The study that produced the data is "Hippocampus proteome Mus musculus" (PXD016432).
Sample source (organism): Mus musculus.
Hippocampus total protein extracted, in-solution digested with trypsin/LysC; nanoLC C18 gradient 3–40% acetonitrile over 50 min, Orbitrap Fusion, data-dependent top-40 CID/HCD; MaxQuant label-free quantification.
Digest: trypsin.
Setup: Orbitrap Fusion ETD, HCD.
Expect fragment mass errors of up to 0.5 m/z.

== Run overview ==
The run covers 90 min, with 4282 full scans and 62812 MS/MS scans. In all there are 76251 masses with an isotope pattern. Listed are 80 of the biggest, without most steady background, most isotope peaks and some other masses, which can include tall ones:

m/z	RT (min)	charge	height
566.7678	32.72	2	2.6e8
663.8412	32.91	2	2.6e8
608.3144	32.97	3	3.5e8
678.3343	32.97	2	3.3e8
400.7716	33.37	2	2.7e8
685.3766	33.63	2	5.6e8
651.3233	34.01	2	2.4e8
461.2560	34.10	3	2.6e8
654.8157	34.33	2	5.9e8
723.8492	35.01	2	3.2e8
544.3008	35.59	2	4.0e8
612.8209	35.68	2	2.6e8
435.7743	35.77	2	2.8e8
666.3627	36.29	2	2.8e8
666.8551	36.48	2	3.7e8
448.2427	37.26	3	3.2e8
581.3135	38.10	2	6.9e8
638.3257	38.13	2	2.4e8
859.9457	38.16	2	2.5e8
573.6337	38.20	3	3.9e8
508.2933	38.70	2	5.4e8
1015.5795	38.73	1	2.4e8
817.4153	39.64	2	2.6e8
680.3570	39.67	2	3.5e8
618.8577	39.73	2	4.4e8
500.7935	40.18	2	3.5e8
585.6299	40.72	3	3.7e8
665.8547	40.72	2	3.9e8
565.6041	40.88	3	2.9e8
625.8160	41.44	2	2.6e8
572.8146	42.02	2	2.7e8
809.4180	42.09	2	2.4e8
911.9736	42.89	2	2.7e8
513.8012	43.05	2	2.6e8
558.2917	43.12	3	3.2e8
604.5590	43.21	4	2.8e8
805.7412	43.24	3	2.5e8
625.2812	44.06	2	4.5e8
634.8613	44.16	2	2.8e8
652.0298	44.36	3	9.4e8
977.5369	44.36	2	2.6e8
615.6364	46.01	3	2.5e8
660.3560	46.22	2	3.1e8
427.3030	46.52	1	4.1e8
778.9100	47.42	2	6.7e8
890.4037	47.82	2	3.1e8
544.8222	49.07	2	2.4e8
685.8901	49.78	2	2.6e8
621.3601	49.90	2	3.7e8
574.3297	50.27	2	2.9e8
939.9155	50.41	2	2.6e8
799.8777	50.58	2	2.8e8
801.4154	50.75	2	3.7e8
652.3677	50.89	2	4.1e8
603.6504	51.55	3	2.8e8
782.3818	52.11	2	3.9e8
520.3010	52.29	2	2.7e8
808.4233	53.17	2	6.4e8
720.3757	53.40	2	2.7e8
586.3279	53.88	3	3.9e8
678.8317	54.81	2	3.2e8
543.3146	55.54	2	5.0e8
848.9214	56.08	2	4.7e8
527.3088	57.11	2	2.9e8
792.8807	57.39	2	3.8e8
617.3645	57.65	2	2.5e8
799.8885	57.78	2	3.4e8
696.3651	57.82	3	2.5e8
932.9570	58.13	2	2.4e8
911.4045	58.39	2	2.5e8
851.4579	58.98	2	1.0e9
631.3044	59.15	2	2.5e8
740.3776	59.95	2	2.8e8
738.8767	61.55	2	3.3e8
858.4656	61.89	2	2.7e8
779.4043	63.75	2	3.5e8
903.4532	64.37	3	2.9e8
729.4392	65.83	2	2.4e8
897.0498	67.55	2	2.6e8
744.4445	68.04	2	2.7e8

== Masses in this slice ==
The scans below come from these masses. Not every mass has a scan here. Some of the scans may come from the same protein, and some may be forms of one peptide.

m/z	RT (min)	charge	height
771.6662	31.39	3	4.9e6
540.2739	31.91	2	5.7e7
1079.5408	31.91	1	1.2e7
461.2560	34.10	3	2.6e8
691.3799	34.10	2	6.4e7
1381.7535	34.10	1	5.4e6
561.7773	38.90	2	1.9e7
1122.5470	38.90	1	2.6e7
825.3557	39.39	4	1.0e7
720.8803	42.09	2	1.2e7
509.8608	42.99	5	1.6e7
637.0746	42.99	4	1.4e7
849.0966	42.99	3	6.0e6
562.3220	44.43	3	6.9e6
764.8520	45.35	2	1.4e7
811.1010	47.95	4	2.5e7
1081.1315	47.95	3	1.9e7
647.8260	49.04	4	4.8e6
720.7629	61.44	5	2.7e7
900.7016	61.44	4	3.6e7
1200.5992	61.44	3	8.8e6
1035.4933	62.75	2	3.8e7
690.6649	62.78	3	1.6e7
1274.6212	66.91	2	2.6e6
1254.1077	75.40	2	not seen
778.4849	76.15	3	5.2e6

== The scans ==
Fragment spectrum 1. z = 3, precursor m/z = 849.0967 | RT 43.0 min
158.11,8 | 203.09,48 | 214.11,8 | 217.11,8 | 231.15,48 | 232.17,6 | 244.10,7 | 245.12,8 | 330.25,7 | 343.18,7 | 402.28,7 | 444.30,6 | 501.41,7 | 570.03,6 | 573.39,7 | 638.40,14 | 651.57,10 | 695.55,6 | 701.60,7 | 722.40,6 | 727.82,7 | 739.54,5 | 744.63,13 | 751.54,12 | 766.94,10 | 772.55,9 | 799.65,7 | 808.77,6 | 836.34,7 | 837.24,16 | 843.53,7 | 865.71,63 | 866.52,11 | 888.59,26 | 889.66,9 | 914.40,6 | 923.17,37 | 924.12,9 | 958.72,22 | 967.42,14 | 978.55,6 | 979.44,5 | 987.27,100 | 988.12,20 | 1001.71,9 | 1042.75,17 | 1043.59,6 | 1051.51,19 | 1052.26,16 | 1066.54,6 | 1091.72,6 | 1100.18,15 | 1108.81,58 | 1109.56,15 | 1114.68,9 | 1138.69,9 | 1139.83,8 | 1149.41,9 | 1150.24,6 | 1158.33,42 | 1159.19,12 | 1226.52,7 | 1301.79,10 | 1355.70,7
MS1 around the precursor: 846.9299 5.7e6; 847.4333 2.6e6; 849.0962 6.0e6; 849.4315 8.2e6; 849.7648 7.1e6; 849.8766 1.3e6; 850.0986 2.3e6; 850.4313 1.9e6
Assigned peaks:
* 158.11 = y1-NH3
* 203.09 = a2
* 214.11 = y2-H2O or b2-NH3
* 231.15 = b2
* 330.25 = b3
* 402.28 = y4
* 444.30 = b4
* 501.41 = y5
* 570.03 = y10++
* 638.40 = y6
* 651.57 = y11++
* 744.63 = y13++
* 751.54 = y7
* 772.55 = y22+++ or b22+++
* 808.77 = y14++
* 837.24 = y15++
* 865.71 = y16++
* 888.59 = y8
* 889.66 = y8 M+1
* 923.17 = y17++
* 958.72 = y18++
* 987.27 = y19++
* 1001.71 = y9
* 1042.75 = y20-H2O++
* 1051.51 = y20++
* 1108.81 = y21++
* 1138.69 = y10
* 1139.83 = y10 M+1
* 1158.33 = y22++
* 1226.52 = b13-H2O
* 1301.79 = y11
Candidate: MVVNEGADGGQSVYHIHLHVLGGR
Confidence: 0.99
Other contenders: none close
From: Adenosine 5'-monophosphoramidase HINT1 (Hint1, P70349)

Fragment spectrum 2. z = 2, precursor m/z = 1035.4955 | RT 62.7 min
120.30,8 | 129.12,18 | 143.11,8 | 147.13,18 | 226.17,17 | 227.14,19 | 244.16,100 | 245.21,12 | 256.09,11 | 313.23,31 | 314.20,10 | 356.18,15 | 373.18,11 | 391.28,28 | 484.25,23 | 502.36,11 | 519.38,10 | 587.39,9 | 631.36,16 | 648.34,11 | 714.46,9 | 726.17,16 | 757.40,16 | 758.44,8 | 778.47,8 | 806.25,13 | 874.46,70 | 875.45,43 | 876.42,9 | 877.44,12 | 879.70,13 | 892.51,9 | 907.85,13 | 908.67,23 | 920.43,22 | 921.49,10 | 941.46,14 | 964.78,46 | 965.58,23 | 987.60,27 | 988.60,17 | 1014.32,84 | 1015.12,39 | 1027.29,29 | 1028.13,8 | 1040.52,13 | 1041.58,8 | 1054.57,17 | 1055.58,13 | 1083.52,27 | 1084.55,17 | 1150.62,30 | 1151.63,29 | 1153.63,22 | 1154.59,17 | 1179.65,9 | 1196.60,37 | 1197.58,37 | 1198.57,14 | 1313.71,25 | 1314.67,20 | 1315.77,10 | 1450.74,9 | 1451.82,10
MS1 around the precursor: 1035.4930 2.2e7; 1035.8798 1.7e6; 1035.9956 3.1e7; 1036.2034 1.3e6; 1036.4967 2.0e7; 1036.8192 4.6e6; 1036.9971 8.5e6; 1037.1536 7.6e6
Assigned peaks:
* 129.12 = y1-H2O
* 143.11 = b1
* 147.13 = y1
* 226.17 = y2-H2O
* 227.14 = y2-NH3
* 244.16 = y2
* 256.09 = b2
* 313.23 = b3
* 373.18 = y3-H2O
* 391.28 = y3
* 502.36 = y4-NH3
* 519.38 = y4
* 631.36 = y5-NH3
* 648.34 = y5
* 726.17 = y11++
* 757.40 = b6
* 758.44 = b6 M+1
* 874.46 = y7
* 875.45 = y7 M+1
* 879.70 = y13++
* 892.51 = a7
* 920.43 = b7
* 921.49 = b7 M+1
* 964.78 = y15++
* 987.60 = y8
* 988.60 = y8 M+1
* 1083.52 = b8
* 1084.55 = b8 M+1
* 1150.62 = y9
* 1196.60 = b9
* 1313.71 = y10
* 1314.67 = y10 M+1
* 1450.74 = y11
Candidate: [Carbamyl]-VLGFC[Carbamidomethyl]HYYLPEEQFPK
Confidence: 0.85
Other contenders: none close
From: Sodium/potassium-transporting ATPase subunit alpha-3 (Atp1a3, Q6PIC6)

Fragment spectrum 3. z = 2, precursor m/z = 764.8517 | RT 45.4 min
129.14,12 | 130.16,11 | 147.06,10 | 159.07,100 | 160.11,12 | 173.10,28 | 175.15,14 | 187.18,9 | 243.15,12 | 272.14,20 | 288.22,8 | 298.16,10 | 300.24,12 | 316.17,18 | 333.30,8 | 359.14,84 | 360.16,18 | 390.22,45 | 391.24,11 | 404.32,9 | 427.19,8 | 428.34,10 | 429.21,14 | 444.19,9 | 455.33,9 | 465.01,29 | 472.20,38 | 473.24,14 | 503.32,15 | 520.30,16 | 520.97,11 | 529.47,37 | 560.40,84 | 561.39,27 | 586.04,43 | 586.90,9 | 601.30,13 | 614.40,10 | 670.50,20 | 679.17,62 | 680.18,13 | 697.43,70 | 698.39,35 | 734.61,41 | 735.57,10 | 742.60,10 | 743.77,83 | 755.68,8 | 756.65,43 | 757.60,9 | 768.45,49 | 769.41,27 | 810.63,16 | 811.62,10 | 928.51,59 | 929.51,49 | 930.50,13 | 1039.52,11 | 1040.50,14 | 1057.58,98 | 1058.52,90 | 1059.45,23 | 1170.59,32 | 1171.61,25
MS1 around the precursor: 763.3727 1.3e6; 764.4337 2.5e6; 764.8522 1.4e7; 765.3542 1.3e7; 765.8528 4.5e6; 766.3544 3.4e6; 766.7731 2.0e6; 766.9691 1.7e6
Assigned peaks:
* 159.07 = immonium W
* 173.10 = b1
* 175.15 = y1
* 316.17 = y3-NH3
* 333.30 = y3
* 359.14 = b2
* 360.16 = b2 M+1
* 390.22 = y4
* 391.24 = y4 M+1
* 444.19 = a3
* 465.01 = y9++
* 472.20 = b3
* 473.24 = b3 M+1
* 503.32 = y5
* 529.47 = y10++
* 560.40 = y6
* 561.39 = y6 M+1
* 586.04 = y11++
* 601.30 = b4
* 679.17 = y12++
* 697.43 = y7
* 698.39 = y7 M+1
* 755.68 = parent-H2O++
* 768.45 = y8
* 769.41 = y8 M+1
* 928.51 = y9
* 1039.52 = y10-H2O
* 1040.50 = y10-NH3
* 1057.58 = y10
* 1170.59 = y11
* 1171.61 = y11 M+1
Candidate: [Carbamyl]-EWIEC[Carbamidomethyl]AHGIGGTR
Confidence: 0.90
Other contenders: none close
From: NADH dehydrogenase [ubiquinone] iron-sulfur protein 5 (Ndufs5, Q99LY9)

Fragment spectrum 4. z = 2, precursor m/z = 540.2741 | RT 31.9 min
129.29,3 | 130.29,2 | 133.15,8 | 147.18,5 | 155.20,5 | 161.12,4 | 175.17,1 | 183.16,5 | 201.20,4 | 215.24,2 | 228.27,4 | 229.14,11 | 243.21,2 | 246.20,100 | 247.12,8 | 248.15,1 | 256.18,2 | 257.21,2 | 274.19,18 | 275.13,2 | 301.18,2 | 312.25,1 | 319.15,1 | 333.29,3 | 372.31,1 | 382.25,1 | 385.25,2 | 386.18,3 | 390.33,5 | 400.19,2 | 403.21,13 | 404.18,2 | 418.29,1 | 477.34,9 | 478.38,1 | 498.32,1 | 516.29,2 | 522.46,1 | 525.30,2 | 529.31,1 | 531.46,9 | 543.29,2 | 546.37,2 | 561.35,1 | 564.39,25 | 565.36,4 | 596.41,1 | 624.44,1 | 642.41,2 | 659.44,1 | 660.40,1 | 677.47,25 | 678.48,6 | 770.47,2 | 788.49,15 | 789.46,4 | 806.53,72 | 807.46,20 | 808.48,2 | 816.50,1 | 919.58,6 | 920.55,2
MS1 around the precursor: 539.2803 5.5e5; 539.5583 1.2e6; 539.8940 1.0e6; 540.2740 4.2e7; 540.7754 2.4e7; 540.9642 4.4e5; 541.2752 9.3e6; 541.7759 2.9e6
Assigned peaks:
* 129.29 = y1-H2O
* 133.15 = a1
* 147.18 = y1
* 228.27 = y2-H2O
* 229.14 = y2-NH3
* 246.20 = y2 or a2
* 274.19 = b2
* 333.29 = y3
* 385.25 = b3-H2O
* 386.18 = b3-NH3
* 390.33 = y4
* 403.21 = b3
* 404.18 = b3 M+1
* 477.34 = y5
* 478.38 = y5 M+1
* 531.46 = parent-H2O++
* 564.39 = y6
* 565.36 = y6 M+1
* 677.47 = y7
* 678.48 = y7 M+1
* 788.49 = y8-H2O
* 806.53 = y8
* 807.46 = y8 M+1
* 919.58 = y9
* 920.55 = y9 M+1
Candidate: C[Carbamidomethyl]IELSSGSVK
Confidence: 0.99
Other contenders: none close
From: Sodium/potassium-transporting ATPase subunit alpha-3 (Atp1a3, Q6PIC6)

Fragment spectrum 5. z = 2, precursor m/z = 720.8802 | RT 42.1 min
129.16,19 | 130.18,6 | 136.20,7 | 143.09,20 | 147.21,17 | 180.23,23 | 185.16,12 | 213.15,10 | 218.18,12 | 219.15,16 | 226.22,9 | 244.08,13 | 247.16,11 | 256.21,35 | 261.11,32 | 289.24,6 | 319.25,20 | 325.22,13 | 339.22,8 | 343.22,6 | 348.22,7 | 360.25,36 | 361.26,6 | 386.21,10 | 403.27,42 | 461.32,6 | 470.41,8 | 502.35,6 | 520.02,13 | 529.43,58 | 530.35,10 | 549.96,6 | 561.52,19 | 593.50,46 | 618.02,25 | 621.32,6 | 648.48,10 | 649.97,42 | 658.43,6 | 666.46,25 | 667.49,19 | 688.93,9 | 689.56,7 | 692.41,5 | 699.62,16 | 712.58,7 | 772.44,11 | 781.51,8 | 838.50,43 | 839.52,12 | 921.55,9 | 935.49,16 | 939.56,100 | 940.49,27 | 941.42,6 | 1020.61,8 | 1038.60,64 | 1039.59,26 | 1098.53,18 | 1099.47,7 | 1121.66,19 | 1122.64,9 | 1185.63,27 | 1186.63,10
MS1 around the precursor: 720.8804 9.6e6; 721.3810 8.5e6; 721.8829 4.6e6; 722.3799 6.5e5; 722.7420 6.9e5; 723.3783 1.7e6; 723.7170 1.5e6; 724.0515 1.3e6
Assigned peaks:
* 129.16 = y1-H2O
* 143.09 = b1
* 147.21 = y1
* 218.18 = y2
* 256.21 = b2
* 319.25 = y3
* 386.21 = b3-NH3
* 403.27 = b3
* 461.32 = y9-H2O++
* 470.41 = y9++
* 502.35 = b4
* 520.02 = y10++
* 529.43 = y5
* 530.35 = y5 M+1
* 593.50 = y11++
* 648.48 = y6-H2O
* 649.97 = y12++
* 666.46 = y6
* 781.51 = y7
* 838.50 = y8
* 839.52 = y8 M+1
* 921.55 = y9-H2O
* 939.56 = y9
* 940.49 = y9 M+1
* 1020.61 = y10-H2O
* 1038.60 = y10
* 1039.59 = y10 M+1
* 1122.64 = b10
* 1185.63 = y11
* 1186.63 = y11 M+1
Candidate: [Carbamyl]-VIM[Oxidation]VTGDHPITAK
Confidence: 0.85
Other contenders: none close
From: Sodium/potassium-transporting ATPase subunit alpha-3 (Atp1a3, Q6PIC6) (or a close relative)

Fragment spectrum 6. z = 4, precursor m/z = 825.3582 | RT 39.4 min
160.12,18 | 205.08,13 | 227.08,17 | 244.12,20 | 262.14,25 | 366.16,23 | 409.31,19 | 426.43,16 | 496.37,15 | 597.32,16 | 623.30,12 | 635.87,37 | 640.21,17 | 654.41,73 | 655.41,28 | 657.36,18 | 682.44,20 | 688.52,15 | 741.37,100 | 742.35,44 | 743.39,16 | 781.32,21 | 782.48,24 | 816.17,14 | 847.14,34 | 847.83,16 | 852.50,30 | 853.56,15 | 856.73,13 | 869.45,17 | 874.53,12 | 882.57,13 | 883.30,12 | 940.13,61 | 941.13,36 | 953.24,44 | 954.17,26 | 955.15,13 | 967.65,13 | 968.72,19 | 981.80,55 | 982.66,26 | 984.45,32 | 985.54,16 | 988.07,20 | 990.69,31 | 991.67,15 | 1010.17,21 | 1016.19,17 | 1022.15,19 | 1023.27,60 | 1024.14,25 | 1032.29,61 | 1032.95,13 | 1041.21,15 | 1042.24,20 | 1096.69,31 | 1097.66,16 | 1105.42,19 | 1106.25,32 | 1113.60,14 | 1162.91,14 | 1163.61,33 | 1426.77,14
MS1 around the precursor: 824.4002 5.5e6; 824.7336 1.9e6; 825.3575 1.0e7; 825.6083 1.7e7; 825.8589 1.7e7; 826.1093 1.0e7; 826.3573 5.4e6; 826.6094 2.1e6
Assigned peaks:
* 205.08 = y3++
* 244.12 = y2-H2O
* 262.14 = y2
* 409.31 = y3
* 496.37 = y4
* 597.32 = y5 or b5
* 654.41 = y6
* 655.41 = y6 M+1
* 741.37 = y7
* 742.35 = y7 M+1
* 816.17 = y15++
* 869.45 = y8
* 882.57 = b22+++
* 984.45 = y9
* 985.54 = y9 M+1
* 1113.60 = y10
Candidate: [Carbamidomethyl]-MTVAHMWFDNQIHEADTTEDQSGTSFDK
Confidence: 0.10
Other contenders: M[Carbamidomethyl]TVAHMWFDNQIHEADTTEDQSGTSFDK (0.10); MTVAHM[Carbamidomethyl]WFDNQIHEADTTEDQSGTSFDK (0.10); MTVAH[Carbamidomethyl]MWFDNQIHEADTTEDQSGTSFDK (0.05)
Same sequence; the site is what is uncertain.
From: Sodium/potassium-transporting ATPase subunit alpha-3 (Atp1a3, Q6PIC6), if the peptide is right

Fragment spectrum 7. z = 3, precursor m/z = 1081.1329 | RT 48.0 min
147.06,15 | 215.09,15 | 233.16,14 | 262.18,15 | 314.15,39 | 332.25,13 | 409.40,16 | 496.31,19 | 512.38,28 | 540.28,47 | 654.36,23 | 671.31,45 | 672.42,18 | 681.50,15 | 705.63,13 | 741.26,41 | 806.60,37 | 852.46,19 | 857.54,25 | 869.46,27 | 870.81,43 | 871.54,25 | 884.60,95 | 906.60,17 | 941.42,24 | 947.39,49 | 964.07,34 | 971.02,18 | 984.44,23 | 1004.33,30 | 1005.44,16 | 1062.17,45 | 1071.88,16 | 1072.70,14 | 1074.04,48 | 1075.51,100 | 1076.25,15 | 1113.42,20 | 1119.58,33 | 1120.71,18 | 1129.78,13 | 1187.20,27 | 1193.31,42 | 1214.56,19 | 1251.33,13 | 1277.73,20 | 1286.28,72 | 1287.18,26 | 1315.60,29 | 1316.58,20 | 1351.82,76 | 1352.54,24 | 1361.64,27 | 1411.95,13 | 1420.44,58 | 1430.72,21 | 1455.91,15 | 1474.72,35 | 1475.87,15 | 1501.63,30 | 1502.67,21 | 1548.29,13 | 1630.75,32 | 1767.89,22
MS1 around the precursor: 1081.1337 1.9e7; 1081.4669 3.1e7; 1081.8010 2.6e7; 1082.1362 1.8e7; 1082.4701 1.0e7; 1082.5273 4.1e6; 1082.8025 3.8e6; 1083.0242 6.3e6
Assigned peaks:
* 147.06 = y1
* 215.09 = b2-H2O
* 233.16 = b2
* 262.18 = y2
* 314.15 = b3-H2O
* 332.25 = b3
* 409.40 = y3
* 496.31 = y4
* 540.28 = b5
* 654.36 = y6
* 671.31 = b6
* 672.42 = b6 M+1
* 681.50 = b11++
* 741.26 = y7
* 806.60 = b13++
* 857.54 = b7 or b22-H2O+++
* 869.46 = y8
* 870.81 = b14++
* 884.60 = y16++
* 906.60 = b15++
* 947.39 = y24+++
* 964.07 = b16++
* 971.02 = y25+++
* 984.44 = y9
* 1062.17 = y19++
* 1075.51 = parent-H2O+++
* 1113.42 = y10
* 1119.58 = y20++ or b9
* 1129.78 = b19++
* 1187.20 = b20++
* 1193.31 = y21++
* 1214.56 = y11
* 1251.33 = b21++
* 1286.28 = y22++
* 1315.60 = y12
* 1316.58 = y12 M+1
* 1351.82 = y23++
* 1361.64 = b11
* 1420.44 = y24++
* 1430.72 = y13
* 1455.91 = y25++
* 1474.72 = b12
* 1475.87 = b12 M+1
* 1501.63 = y14
* 1502.67 = y14 M+1
* 1548.29 = b27++
* 1630.75 = y15
* 1767.89 = y16
Candidate: MTVAHMWFDNQIHEADTTEDQSGTSFDK
Confidence: 0.99
Other contenders: none close
From: Sodium/potassium-transporting ATPase subunit alpha-3 (Atp1a3, Q6PIC6)

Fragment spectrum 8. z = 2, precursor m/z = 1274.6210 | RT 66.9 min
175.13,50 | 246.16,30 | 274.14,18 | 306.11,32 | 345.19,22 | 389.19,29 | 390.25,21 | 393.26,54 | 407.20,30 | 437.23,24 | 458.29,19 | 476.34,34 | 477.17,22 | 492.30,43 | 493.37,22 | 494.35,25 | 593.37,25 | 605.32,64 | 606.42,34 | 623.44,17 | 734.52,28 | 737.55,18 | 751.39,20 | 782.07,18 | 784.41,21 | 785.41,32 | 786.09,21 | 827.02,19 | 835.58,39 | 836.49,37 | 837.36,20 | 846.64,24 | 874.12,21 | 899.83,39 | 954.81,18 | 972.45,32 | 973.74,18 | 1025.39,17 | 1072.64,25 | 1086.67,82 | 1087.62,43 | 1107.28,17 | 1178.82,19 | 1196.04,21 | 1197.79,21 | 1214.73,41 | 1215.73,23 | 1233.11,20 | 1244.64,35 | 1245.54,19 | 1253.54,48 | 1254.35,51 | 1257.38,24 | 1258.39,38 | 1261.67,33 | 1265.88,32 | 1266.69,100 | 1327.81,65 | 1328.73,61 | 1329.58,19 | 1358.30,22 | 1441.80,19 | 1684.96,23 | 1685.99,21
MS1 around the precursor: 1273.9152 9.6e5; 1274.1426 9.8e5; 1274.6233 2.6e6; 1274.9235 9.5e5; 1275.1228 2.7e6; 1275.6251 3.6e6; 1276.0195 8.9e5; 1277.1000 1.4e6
Assigned peaks:
* 175.13 = y1
* 246.16 = y2
* 306.11 = b2
* 389.19 = b3-H2O
* 393.26 = y3
* 407.20 = b3
* 492.30 = y4
* 494.35 = b4
* 605.32 = y5
* 606.42 = y5 M+1
* 623.44 = b5
* 734.52 = y6
* 751.39 = b6
* 785.41 = y13++
* 835.58 = y7
* 899.83 = y15++
* 972.45 = y8
* 1086.67 = y9
* 1087.62 = y9 M+1
* 1196.04 = y20++
* 1214.73 = y10
* 1215.73 = y10 M+1
* 1265.88 = parent-H2O++
* 1327.81 = y11
* 1328.73 = y11 M+1
* 1684.96 = y14
* 1685.99 = y14 M+1
Candidate: [Carbamyl]-DFTSEQIDEILQNHTEIVFAR
Confidence: 0.75
Other contenders: none close
From: Sodium/potassium-transporting ATPase subunit alpha-3 (Atp1a3, Q6PIC6), if the peptide is right

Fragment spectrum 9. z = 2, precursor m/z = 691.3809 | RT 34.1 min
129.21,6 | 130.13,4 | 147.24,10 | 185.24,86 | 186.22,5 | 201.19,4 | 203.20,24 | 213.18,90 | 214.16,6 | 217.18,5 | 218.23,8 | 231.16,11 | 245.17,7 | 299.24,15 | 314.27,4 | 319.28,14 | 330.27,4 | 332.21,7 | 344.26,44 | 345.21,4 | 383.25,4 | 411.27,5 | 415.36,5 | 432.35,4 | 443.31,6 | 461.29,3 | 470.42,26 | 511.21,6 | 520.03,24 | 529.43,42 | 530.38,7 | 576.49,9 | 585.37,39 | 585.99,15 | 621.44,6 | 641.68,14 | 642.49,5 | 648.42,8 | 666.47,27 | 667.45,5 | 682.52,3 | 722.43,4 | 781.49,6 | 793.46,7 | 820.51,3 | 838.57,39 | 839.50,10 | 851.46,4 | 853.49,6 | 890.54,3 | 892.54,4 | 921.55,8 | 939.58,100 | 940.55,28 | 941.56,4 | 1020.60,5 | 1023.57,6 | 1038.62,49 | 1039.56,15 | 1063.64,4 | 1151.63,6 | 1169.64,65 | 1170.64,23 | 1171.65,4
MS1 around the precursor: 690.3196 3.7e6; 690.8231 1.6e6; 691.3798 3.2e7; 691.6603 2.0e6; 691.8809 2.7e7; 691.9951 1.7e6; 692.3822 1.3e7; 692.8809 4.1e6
Against scan 5, the neutral mass is about 59.00 Da lighter. Recurring here: that scan's y5, y6, y7, y8, y9, y9++, y10 and y10++. Moved by the same mass: scan 5's b3 to 344.26, b4 to 443.31, b10 to 1063.64.
Assigned peaks:
* 129.21 = y1-H2O
* 147.24 = y1
* 185.24 = a2
* 201.19 = y2-NH3
* 213.18 = b2
* 218.23 = y2
* 319.28 = y3
* 344.26 = b3
* 432.35 = y4
* 443.31 = b4
* 470.42 = y9++
* 520.03 = y10++
* 529.43 = y5
* 530.38 = y5 M+1
* 576.49 = y11-H2O++
* 585.37 = y11++
* 648.42 = y6-H2O
* 666.47 = y6
* 667.45 = y6 M+1
* 682.52 = parent-H2O++
* 781.49 = y7
* 820.51 = y8-H2O
* 838.57 = y8
* 839.50 = y8 M+1
* 853.49 = b8
* 921.55 = y9-H2O
* 939.58 = y9
* 940.55 = y9 M+1
* 1020.60 = y10-H2O
* 1038.62 = y10
* 1039.56 = y10 M+1
* 1063.64 = b10
* 1151.63 = y11-H2O
* 1169.64 = y11
* 1170.64 = y11 M+1
Candidate: VIMVTGDHPITAK
Confidence: 0.99
Other contenders: none close
From: Sodium/potassium-transporting ATPase subunit alpha-3 (Atp1a3, Q6PIC6) (or a close relative)

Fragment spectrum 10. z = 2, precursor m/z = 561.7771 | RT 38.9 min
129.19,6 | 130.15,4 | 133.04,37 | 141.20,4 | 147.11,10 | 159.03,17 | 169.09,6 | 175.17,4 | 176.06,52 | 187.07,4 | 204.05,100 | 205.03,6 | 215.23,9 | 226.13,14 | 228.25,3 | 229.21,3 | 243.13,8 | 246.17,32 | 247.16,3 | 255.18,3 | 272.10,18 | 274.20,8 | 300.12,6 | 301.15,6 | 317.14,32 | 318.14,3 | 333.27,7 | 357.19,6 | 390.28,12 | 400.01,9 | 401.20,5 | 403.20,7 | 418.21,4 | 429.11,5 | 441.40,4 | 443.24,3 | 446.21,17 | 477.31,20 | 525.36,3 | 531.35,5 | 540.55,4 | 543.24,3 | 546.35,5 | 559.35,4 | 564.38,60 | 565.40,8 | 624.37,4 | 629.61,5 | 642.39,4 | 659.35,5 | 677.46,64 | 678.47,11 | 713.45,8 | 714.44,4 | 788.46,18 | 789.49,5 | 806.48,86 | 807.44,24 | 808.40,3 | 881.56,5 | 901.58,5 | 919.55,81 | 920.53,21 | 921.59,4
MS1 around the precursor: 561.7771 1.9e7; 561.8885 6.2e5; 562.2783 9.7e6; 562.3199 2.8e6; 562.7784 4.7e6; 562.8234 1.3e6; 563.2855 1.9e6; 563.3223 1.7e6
Relative to scan 4, this peptide measures about 43.01 Da heavier. Recurring here: scan 4's y1, y3, y4, y5, y6, y7, y8 and y9. Moved by the same mass: scan 4's b2 to 317.14, b3 to 446.21.
Assigned peaks:
* 129.19 = y1-H2O
* 147.11 = y1
* 176.06 = a1
* 204.05 = b1
* 228.25 = y2-H2O
* 229.21 = y2-NH3
* 246.17 = y2
* 317.14 = b2
* 333.27 = y3
* 390.28 = y4
* 418.21 = a3
* 446.21 = b3
* 477.31 = y5
* 531.35 = a4
* 546.35 = y6-H2O
* 559.35 = b4
* 564.38 = y6
* 565.40 = y6 M+1
* 659.35 = y7-H2O
* 677.46 = y7
* 678.47 = y7 M+1
* 788.46 = y8-H2O
* 806.48 = y8
* 807.44 = y8 M+1
* 901.58 = y9-H2O
* 919.55 = y9
* 920.53 = y9 M+1
Candidate: [Carbamyl]-C[Carbamidomethyl]IELSSGSVK
Confidence: 0.90
Other contenders: none close
From: Sodium/potassium-transporting ATPase subunit alpha-3 (Atp1a3, Q6PIC6)

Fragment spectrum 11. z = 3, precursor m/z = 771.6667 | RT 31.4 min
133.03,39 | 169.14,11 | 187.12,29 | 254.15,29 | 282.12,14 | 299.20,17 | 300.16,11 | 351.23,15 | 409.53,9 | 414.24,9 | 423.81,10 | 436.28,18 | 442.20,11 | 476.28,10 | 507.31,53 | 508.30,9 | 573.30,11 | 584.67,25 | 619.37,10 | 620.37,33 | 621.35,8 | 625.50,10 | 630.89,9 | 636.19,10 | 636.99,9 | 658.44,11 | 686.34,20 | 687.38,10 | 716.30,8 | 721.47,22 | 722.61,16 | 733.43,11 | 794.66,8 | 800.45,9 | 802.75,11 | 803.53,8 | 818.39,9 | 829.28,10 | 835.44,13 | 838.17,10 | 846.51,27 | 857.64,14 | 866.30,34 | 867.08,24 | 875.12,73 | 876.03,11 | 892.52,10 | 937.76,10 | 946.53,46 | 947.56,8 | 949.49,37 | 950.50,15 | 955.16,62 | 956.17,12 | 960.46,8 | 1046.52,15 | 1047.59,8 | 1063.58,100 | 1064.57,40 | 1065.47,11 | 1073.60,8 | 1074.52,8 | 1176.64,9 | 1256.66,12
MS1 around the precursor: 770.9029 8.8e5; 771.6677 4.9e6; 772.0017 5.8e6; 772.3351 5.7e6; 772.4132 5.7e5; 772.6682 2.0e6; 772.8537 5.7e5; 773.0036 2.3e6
Assigned peaks:
* 169.14 = b2-H2O
* 187.12 = b2
* 254.15 = y4++
* 282.12 = b3-H2O
* 436.28 = y3
* 442.20 = b4-H2O
* 507.31 = y4
* 508.30 = y4 M+1
* 620.37 = y5
* 621.35 = y5 M+1
* 721.47 = y6
* 818.39 = y7-NH3 or b8-NH3
* 835.44 = y7
* 846.51 = y15-H2O++
* 892.52 = y8
* 949.49 = y9
* 950.50 = y9 M+1
* 1046.52 = y10-NH3
* 1047.59 = y10-NH3 M+1
* 1063.58 = y10
* 1064.57 = y10 M+1
* 1176.64 = y11
Candidate: EGIC[Carbamidomethyl]GSC[Carbamidomethyl]AM[Carbamidomethyl]NINGGNTLAC[Carbamidomethyl]TR
Confidence: 0.50
Other contenders: none close
From: Succinate dehydrogenase [ubiquinone] iron-sulfur subunit, mitochondrial (Sdhb, Q9CQA3), if the peptide is right

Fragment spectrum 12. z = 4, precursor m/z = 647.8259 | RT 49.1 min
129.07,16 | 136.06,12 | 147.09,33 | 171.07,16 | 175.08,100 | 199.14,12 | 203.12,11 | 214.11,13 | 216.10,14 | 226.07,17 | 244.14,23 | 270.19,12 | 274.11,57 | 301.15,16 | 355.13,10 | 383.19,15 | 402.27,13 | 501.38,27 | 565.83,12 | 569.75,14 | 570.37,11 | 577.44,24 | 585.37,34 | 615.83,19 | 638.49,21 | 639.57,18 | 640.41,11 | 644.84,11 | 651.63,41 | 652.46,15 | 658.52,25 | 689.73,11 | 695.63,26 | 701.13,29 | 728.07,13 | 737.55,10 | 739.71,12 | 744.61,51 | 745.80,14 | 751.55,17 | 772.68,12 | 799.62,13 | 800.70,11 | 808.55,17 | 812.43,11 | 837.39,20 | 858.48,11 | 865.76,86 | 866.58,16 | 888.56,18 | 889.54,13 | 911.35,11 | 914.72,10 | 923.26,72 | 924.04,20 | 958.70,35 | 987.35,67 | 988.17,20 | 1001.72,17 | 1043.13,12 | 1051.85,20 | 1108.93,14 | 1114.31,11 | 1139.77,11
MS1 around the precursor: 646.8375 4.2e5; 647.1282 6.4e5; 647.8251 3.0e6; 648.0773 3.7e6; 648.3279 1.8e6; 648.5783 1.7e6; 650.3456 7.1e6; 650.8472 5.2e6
Assigned peaks:
* 136.06 = immonium Y
* 147.09 = a1
* 175.08 = y1 or b1
* 214.11 = y2-H2O
* 274.11 = b2
* 355.13 = b3-H2O
* 402.27 = y4
* 501.38 = y5
* 638.49 = y6
* 651.63 = y11++
* 701.13 = y12++
* 739.71 = y21+++
* 744.61 = y13++
* 751.55 = y7
* 772.68 = y22+++
* 808.55 = y14++
* 837.39 = y15++
* 865.76 = y16++
* 888.56 = y8
* 889.54 = y8 M+1
* 923.26 = y17++
* 958.70 = y18++
* 987.35 = y19++
* 1001.72 = y9
* 1051.85 = y20++
* 1108.93 = y21++
Candidate: [Carbamyl]-MVVNEGADGGQSVYHIHLHVLGGR
Confidence: 0.50
Other contenders: none close
From: Adenosine 5'-monophosphoramidase HINT1 (Hint1, P70349), if the peptide is right

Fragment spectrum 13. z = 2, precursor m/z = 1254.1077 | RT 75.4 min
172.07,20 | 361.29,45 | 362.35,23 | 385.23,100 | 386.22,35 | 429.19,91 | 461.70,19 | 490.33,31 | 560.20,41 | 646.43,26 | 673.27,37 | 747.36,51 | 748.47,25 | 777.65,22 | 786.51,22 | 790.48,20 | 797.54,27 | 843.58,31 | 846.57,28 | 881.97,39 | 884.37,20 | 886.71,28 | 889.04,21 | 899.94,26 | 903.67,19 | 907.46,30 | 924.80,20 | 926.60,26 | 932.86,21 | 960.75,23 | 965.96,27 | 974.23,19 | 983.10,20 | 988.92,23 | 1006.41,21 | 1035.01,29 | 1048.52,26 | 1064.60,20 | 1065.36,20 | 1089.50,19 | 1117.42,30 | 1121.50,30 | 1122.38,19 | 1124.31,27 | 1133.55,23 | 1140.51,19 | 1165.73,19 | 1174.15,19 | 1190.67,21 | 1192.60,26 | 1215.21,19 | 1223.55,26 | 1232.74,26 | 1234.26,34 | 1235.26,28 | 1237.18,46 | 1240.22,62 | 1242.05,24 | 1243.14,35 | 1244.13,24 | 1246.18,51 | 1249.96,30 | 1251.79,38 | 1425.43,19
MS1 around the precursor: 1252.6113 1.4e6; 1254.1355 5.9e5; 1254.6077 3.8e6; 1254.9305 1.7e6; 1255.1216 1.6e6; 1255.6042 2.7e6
Assigned peaks:
* 172.07 = b1
* 361.29 = y3
* 429.19 = b4
* 490.33 = y4
* 560.20 = b5
* 646.43 = y6
* 673.27 = b6
* 747.36 = y7
* 748.47 = y7 M+1
* 786.51 = b7
* 846.57 = y8
* 1117.42 = y11
Candidate: [Carbamyl]-QAADMILLDDNFASIVTGVEEGR
Confidence: 0.90
Other contenders: none close
From: Sodium/potassium-transporting ATPase subunit alpha-3 (Atp1a3, Q6PIC6) (or a close relative)

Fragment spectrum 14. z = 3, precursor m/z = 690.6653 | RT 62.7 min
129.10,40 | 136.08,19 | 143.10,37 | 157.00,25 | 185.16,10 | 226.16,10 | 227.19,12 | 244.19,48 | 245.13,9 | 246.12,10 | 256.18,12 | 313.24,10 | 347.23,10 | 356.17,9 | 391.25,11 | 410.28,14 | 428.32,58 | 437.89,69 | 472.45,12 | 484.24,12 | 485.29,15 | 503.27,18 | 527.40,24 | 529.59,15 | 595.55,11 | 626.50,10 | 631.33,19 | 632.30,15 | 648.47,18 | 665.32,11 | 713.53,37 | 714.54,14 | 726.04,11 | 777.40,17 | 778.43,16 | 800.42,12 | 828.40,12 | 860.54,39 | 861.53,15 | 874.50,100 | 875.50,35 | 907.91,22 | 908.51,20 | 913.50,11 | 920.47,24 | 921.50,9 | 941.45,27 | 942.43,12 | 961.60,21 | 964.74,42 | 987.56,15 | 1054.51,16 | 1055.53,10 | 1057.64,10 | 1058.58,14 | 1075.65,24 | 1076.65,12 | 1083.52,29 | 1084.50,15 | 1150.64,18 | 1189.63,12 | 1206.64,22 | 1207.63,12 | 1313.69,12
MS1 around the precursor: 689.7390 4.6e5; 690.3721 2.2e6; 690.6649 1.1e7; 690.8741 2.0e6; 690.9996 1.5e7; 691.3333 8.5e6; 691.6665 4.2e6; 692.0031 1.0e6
Same neutral mass as scan 2, at another charge and at about the same time. The peaks in common include scan 2's y3, y5, y7, y8, y9, y10, y11++ and y15++.
Assigned peaks:
* 136.08 = immonium Y
* 143.10 = b1
* 227.19 = y2-NH3
* 244.19 = y2
* 256.18 = b2
* 313.24 = b3
* 391.25 = y3
* 437.89 = y7++
* 631.33 = y5-NH3
* 648.47 = y5
* 726.04 = y11++
* 777.40 = y6
* 874.50 = y7
* 875.50 = y7 M+1
* 907.91 = y14++
* 920.47 = b7
* 921.50 = b7 M+1
* 964.74 = y15++
* 987.56 = y8
* 1083.52 = b8
* 1084.50 = b8 M+1
* 1150.64 = y9
* 1313.69 = y10
Candidate: [Carbamyl]-VLGFC[Carbamidomethyl]HYYLPEEQFPK
Confidence: 0.85
Other contenders: none close
From: Sodium/potassium-transporting ATPase subunit alpha-3 (Atp1a3, Q6PIC6)

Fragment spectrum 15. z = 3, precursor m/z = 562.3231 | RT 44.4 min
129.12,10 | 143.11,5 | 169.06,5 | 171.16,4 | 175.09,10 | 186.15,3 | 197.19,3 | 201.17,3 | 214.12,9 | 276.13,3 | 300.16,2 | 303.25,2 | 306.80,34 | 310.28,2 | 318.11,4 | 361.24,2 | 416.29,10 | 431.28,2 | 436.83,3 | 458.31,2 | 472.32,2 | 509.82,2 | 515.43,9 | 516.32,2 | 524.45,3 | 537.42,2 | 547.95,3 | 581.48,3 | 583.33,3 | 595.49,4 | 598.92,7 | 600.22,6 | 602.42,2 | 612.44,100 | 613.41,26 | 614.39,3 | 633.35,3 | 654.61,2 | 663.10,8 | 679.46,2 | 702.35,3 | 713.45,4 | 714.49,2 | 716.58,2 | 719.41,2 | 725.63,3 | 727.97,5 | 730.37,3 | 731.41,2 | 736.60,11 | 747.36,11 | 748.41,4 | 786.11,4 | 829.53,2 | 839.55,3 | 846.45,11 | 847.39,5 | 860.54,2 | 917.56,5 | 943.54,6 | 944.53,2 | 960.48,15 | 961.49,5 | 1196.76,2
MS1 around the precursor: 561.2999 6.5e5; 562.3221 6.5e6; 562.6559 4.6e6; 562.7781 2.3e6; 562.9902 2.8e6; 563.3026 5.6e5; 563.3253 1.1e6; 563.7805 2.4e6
Assigned peaks:
* 175.09 = y1
* 186.15 = a2
* 214.12 = b2
* 303.25 = y2
* 306.80 = y5++
* 361.24 = b3
* 416.29 = y3
* 515.43 = y4
* 516.32 = y4 M+1
* 537.42 = b10++
* 598.92 = y11++
* 612.44 = y5
* 613.41 = y5 M+1
* 663.10 = y12++
* 725.63 = y6
* 736.60 = y13++
* 747.36 = b14-H2O++ or b14-NH3++
* 786.11 = y14++
* 839.55 = y7
* 846.45 = b8
* 847.39 = b8 M+1
* 960.48 = b9
* 961.49 = b9 M+1
* 1196.76 = y11
Candidate: [Carbamyl]-AVFKGGQDNIPVLKR
Confidence: 0.85
Other contenders: none close
From: Sodium/potassium-transporting ATPase subunit alpha-3 (Atp1a3, Q6PIC6)

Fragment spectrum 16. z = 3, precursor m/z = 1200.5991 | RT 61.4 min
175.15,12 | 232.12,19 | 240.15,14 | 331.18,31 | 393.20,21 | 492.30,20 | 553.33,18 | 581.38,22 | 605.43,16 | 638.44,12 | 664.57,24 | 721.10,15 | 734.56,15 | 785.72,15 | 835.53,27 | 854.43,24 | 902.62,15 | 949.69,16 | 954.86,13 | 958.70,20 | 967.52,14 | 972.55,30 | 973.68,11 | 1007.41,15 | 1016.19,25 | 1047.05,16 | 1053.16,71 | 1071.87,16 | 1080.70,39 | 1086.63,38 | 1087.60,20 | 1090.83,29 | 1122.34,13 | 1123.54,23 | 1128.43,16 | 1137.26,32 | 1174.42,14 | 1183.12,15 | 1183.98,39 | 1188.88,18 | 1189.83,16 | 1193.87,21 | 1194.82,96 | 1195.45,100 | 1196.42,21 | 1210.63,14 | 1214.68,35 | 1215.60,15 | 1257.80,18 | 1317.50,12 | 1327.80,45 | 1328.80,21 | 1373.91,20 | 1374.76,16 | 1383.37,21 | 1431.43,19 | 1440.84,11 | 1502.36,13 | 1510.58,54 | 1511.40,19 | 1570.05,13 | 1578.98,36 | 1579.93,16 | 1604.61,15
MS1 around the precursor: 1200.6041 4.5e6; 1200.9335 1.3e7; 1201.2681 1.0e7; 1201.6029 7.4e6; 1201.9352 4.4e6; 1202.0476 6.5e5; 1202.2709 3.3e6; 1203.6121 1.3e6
Assigned peaks:
* 175.15 = y1
* 232.12 = b2
* 331.18 = b3
* 393.20 = y3
* 492.30 = y4
* 581.38 = b5
* 605.43 = y5
* 638.44 = b6
* 664.57 = y11++
* 734.56 = y6
* 785.72 = y13++
* 835.53 = y7
* 854.43 = b8
* 949.69 = b17-H2O++
* 958.70 = b17++
* 967.52 = b9
* 972.55 = y8
* 973.68 = y8 M+1
* 1016.19 = b18++
* 1053.16 = y27+++
* 1071.87 = y18++ or b19-H2O++
* 1080.70 = b19++
* 1086.63 = y9
* 1087.60 = y9 M+1
* 1090.83 = y28+++
* 1122.34 = y19++
* 1137.26 = b20++
* 1193.87 = b21++
* 1194.82 = parent-H2O+++
* 1195.45 = y20++
* 1210.63 = b11
* 1214.68 = y10
* 1215.60 = y10 M+1
* 1257.80 = b22++
* 1317.50 = y22++
* 1327.80 = y11
* 1328.80 = y11 M+1
* 1373.91 = y23++
* 1383.37 = b24++
* 1431.43 = y24++
* 1440.84 = y12
* 1510.58 = y26++
* 1570.05 = y27-H2O++ or y13
* 1578.98 = y27++
* 1604.61 = b28++
Candidate: AC[Carbamidomethyl]VIHGTDLKDFTSEQIDEILQNHTEIVFAR
Confidence: 0.99
Other contenders: none close
From: Sodium/potassium-transporting ATPase subunit alpha-3 (Atp1a3, Q6PIC6)

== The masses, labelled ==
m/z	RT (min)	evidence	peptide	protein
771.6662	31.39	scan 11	EGIC[Carbamidomethyl]GSC[Carbamidomethyl]AM[Carbamidomethyl]NINGGNTLAC[Carbamidomethyl]TR (uncertain)	Sdhb, if the peptide is right
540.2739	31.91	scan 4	C[Carbamidomethyl]IELSSGSVK	Atp1a3
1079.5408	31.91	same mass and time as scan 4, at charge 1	C[Carbamidomethyl]IELSSGSVK	Atp1a3
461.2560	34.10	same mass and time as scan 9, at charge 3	VIMVTGDHPITAK	Atp1a3 (or a close relative)
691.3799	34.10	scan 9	VIMVTGDHPITAK	Atp1a3 (or a close relative)
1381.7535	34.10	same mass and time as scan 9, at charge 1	VIMVTGDHPITAK	Atp1a3 (or a close relative)
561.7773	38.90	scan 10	[Carbamyl]-C[Carbamidomethyl]IELSSGSVK	Atp1a3
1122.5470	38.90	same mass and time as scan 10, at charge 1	[Carbamyl]-C[Carbamidomethyl]IELSSGSVK	Atp1a3
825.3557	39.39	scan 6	[Carbamidomethyl]-MTVAHMWFDNQIHEADTTEDQSGTSFDK (only a guess)	Atp1a3, if the peptide is right
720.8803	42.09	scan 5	[Carbamyl]-VIM[Oxidation]VTGDHPITAK	Atp1a3 (or a close relative)
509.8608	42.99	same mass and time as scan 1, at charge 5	MVVNEGADGGQSVYHIHLHVLGGR	Hint1
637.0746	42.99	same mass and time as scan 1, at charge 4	MVVNEGADGGQSVYHIHLHVLGGR	Hint1
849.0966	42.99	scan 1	MVVNEGADGGQSVYHIHLHVLGGR	Hint1
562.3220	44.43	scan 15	[Carbamyl]-AVFKGGQDNIPVLKR	Atp1a3
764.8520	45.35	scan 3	[Carbamyl]-EWIEC[Carbamidomethyl]AHGIGGTR	Ndufs5
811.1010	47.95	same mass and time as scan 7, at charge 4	MTVAHMWFDNQIHEADTTEDQSGTSFDK	Atp1a3
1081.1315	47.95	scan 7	MTVAHMWFDNQIHEADTTEDQSGTSFDK	Atp1a3
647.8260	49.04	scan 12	[Carbamyl]-MVVNEGADGGQSVYHIHLHVLGGR (only a guess)	Hint1, if the peptide is right
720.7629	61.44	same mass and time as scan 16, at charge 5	AC[Carbamidomethyl]VIHGTDLKDFTSEQIDEILQNHTEIVFAR	Atp1a3
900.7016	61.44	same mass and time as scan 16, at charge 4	AC[Carbamidomethyl]VIHGTDLKDFTSEQIDEILQNHTEIVFAR	Atp1a3
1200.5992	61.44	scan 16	AC[Carbamidomethyl]VIHGTDLKDFTSEQIDEILQNHTEIVFAR	Atp1a3
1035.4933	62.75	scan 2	[Carbamyl]-VLGFC[Carbamidomethyl]HYYLPEEQFPK	Atp1a3
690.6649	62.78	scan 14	[Carbamyl]-VLGFC[Carbamidomethyl]HYYLPEEQFPK	Atp1a3
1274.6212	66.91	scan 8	[Carbamyl]-DFTSEQIDEILQNHTEIVFAR (uncertain)	Atp1a3, if the peptide is right
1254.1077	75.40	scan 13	[Carbamyl]-QAADMILLDDNFASIVTGVEEGR	Atp1a3 (or a close relative)
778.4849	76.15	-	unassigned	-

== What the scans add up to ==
- Scans 2, 4, 5, 7, 9, 10, 13, 14, 15 and 16: 7 peptides of Sodium/potassium-transporting ATPase subunit alpha-3 (Atp1a3, Q6PIC6). These scans cover residues 376-403, 421-435, 449-458, 542-557, 603-615, 652-682 and 734-756 of its 1013 residues. 2 of the peptides could also come from a close relative. Scans 6 and 8 may belong here too.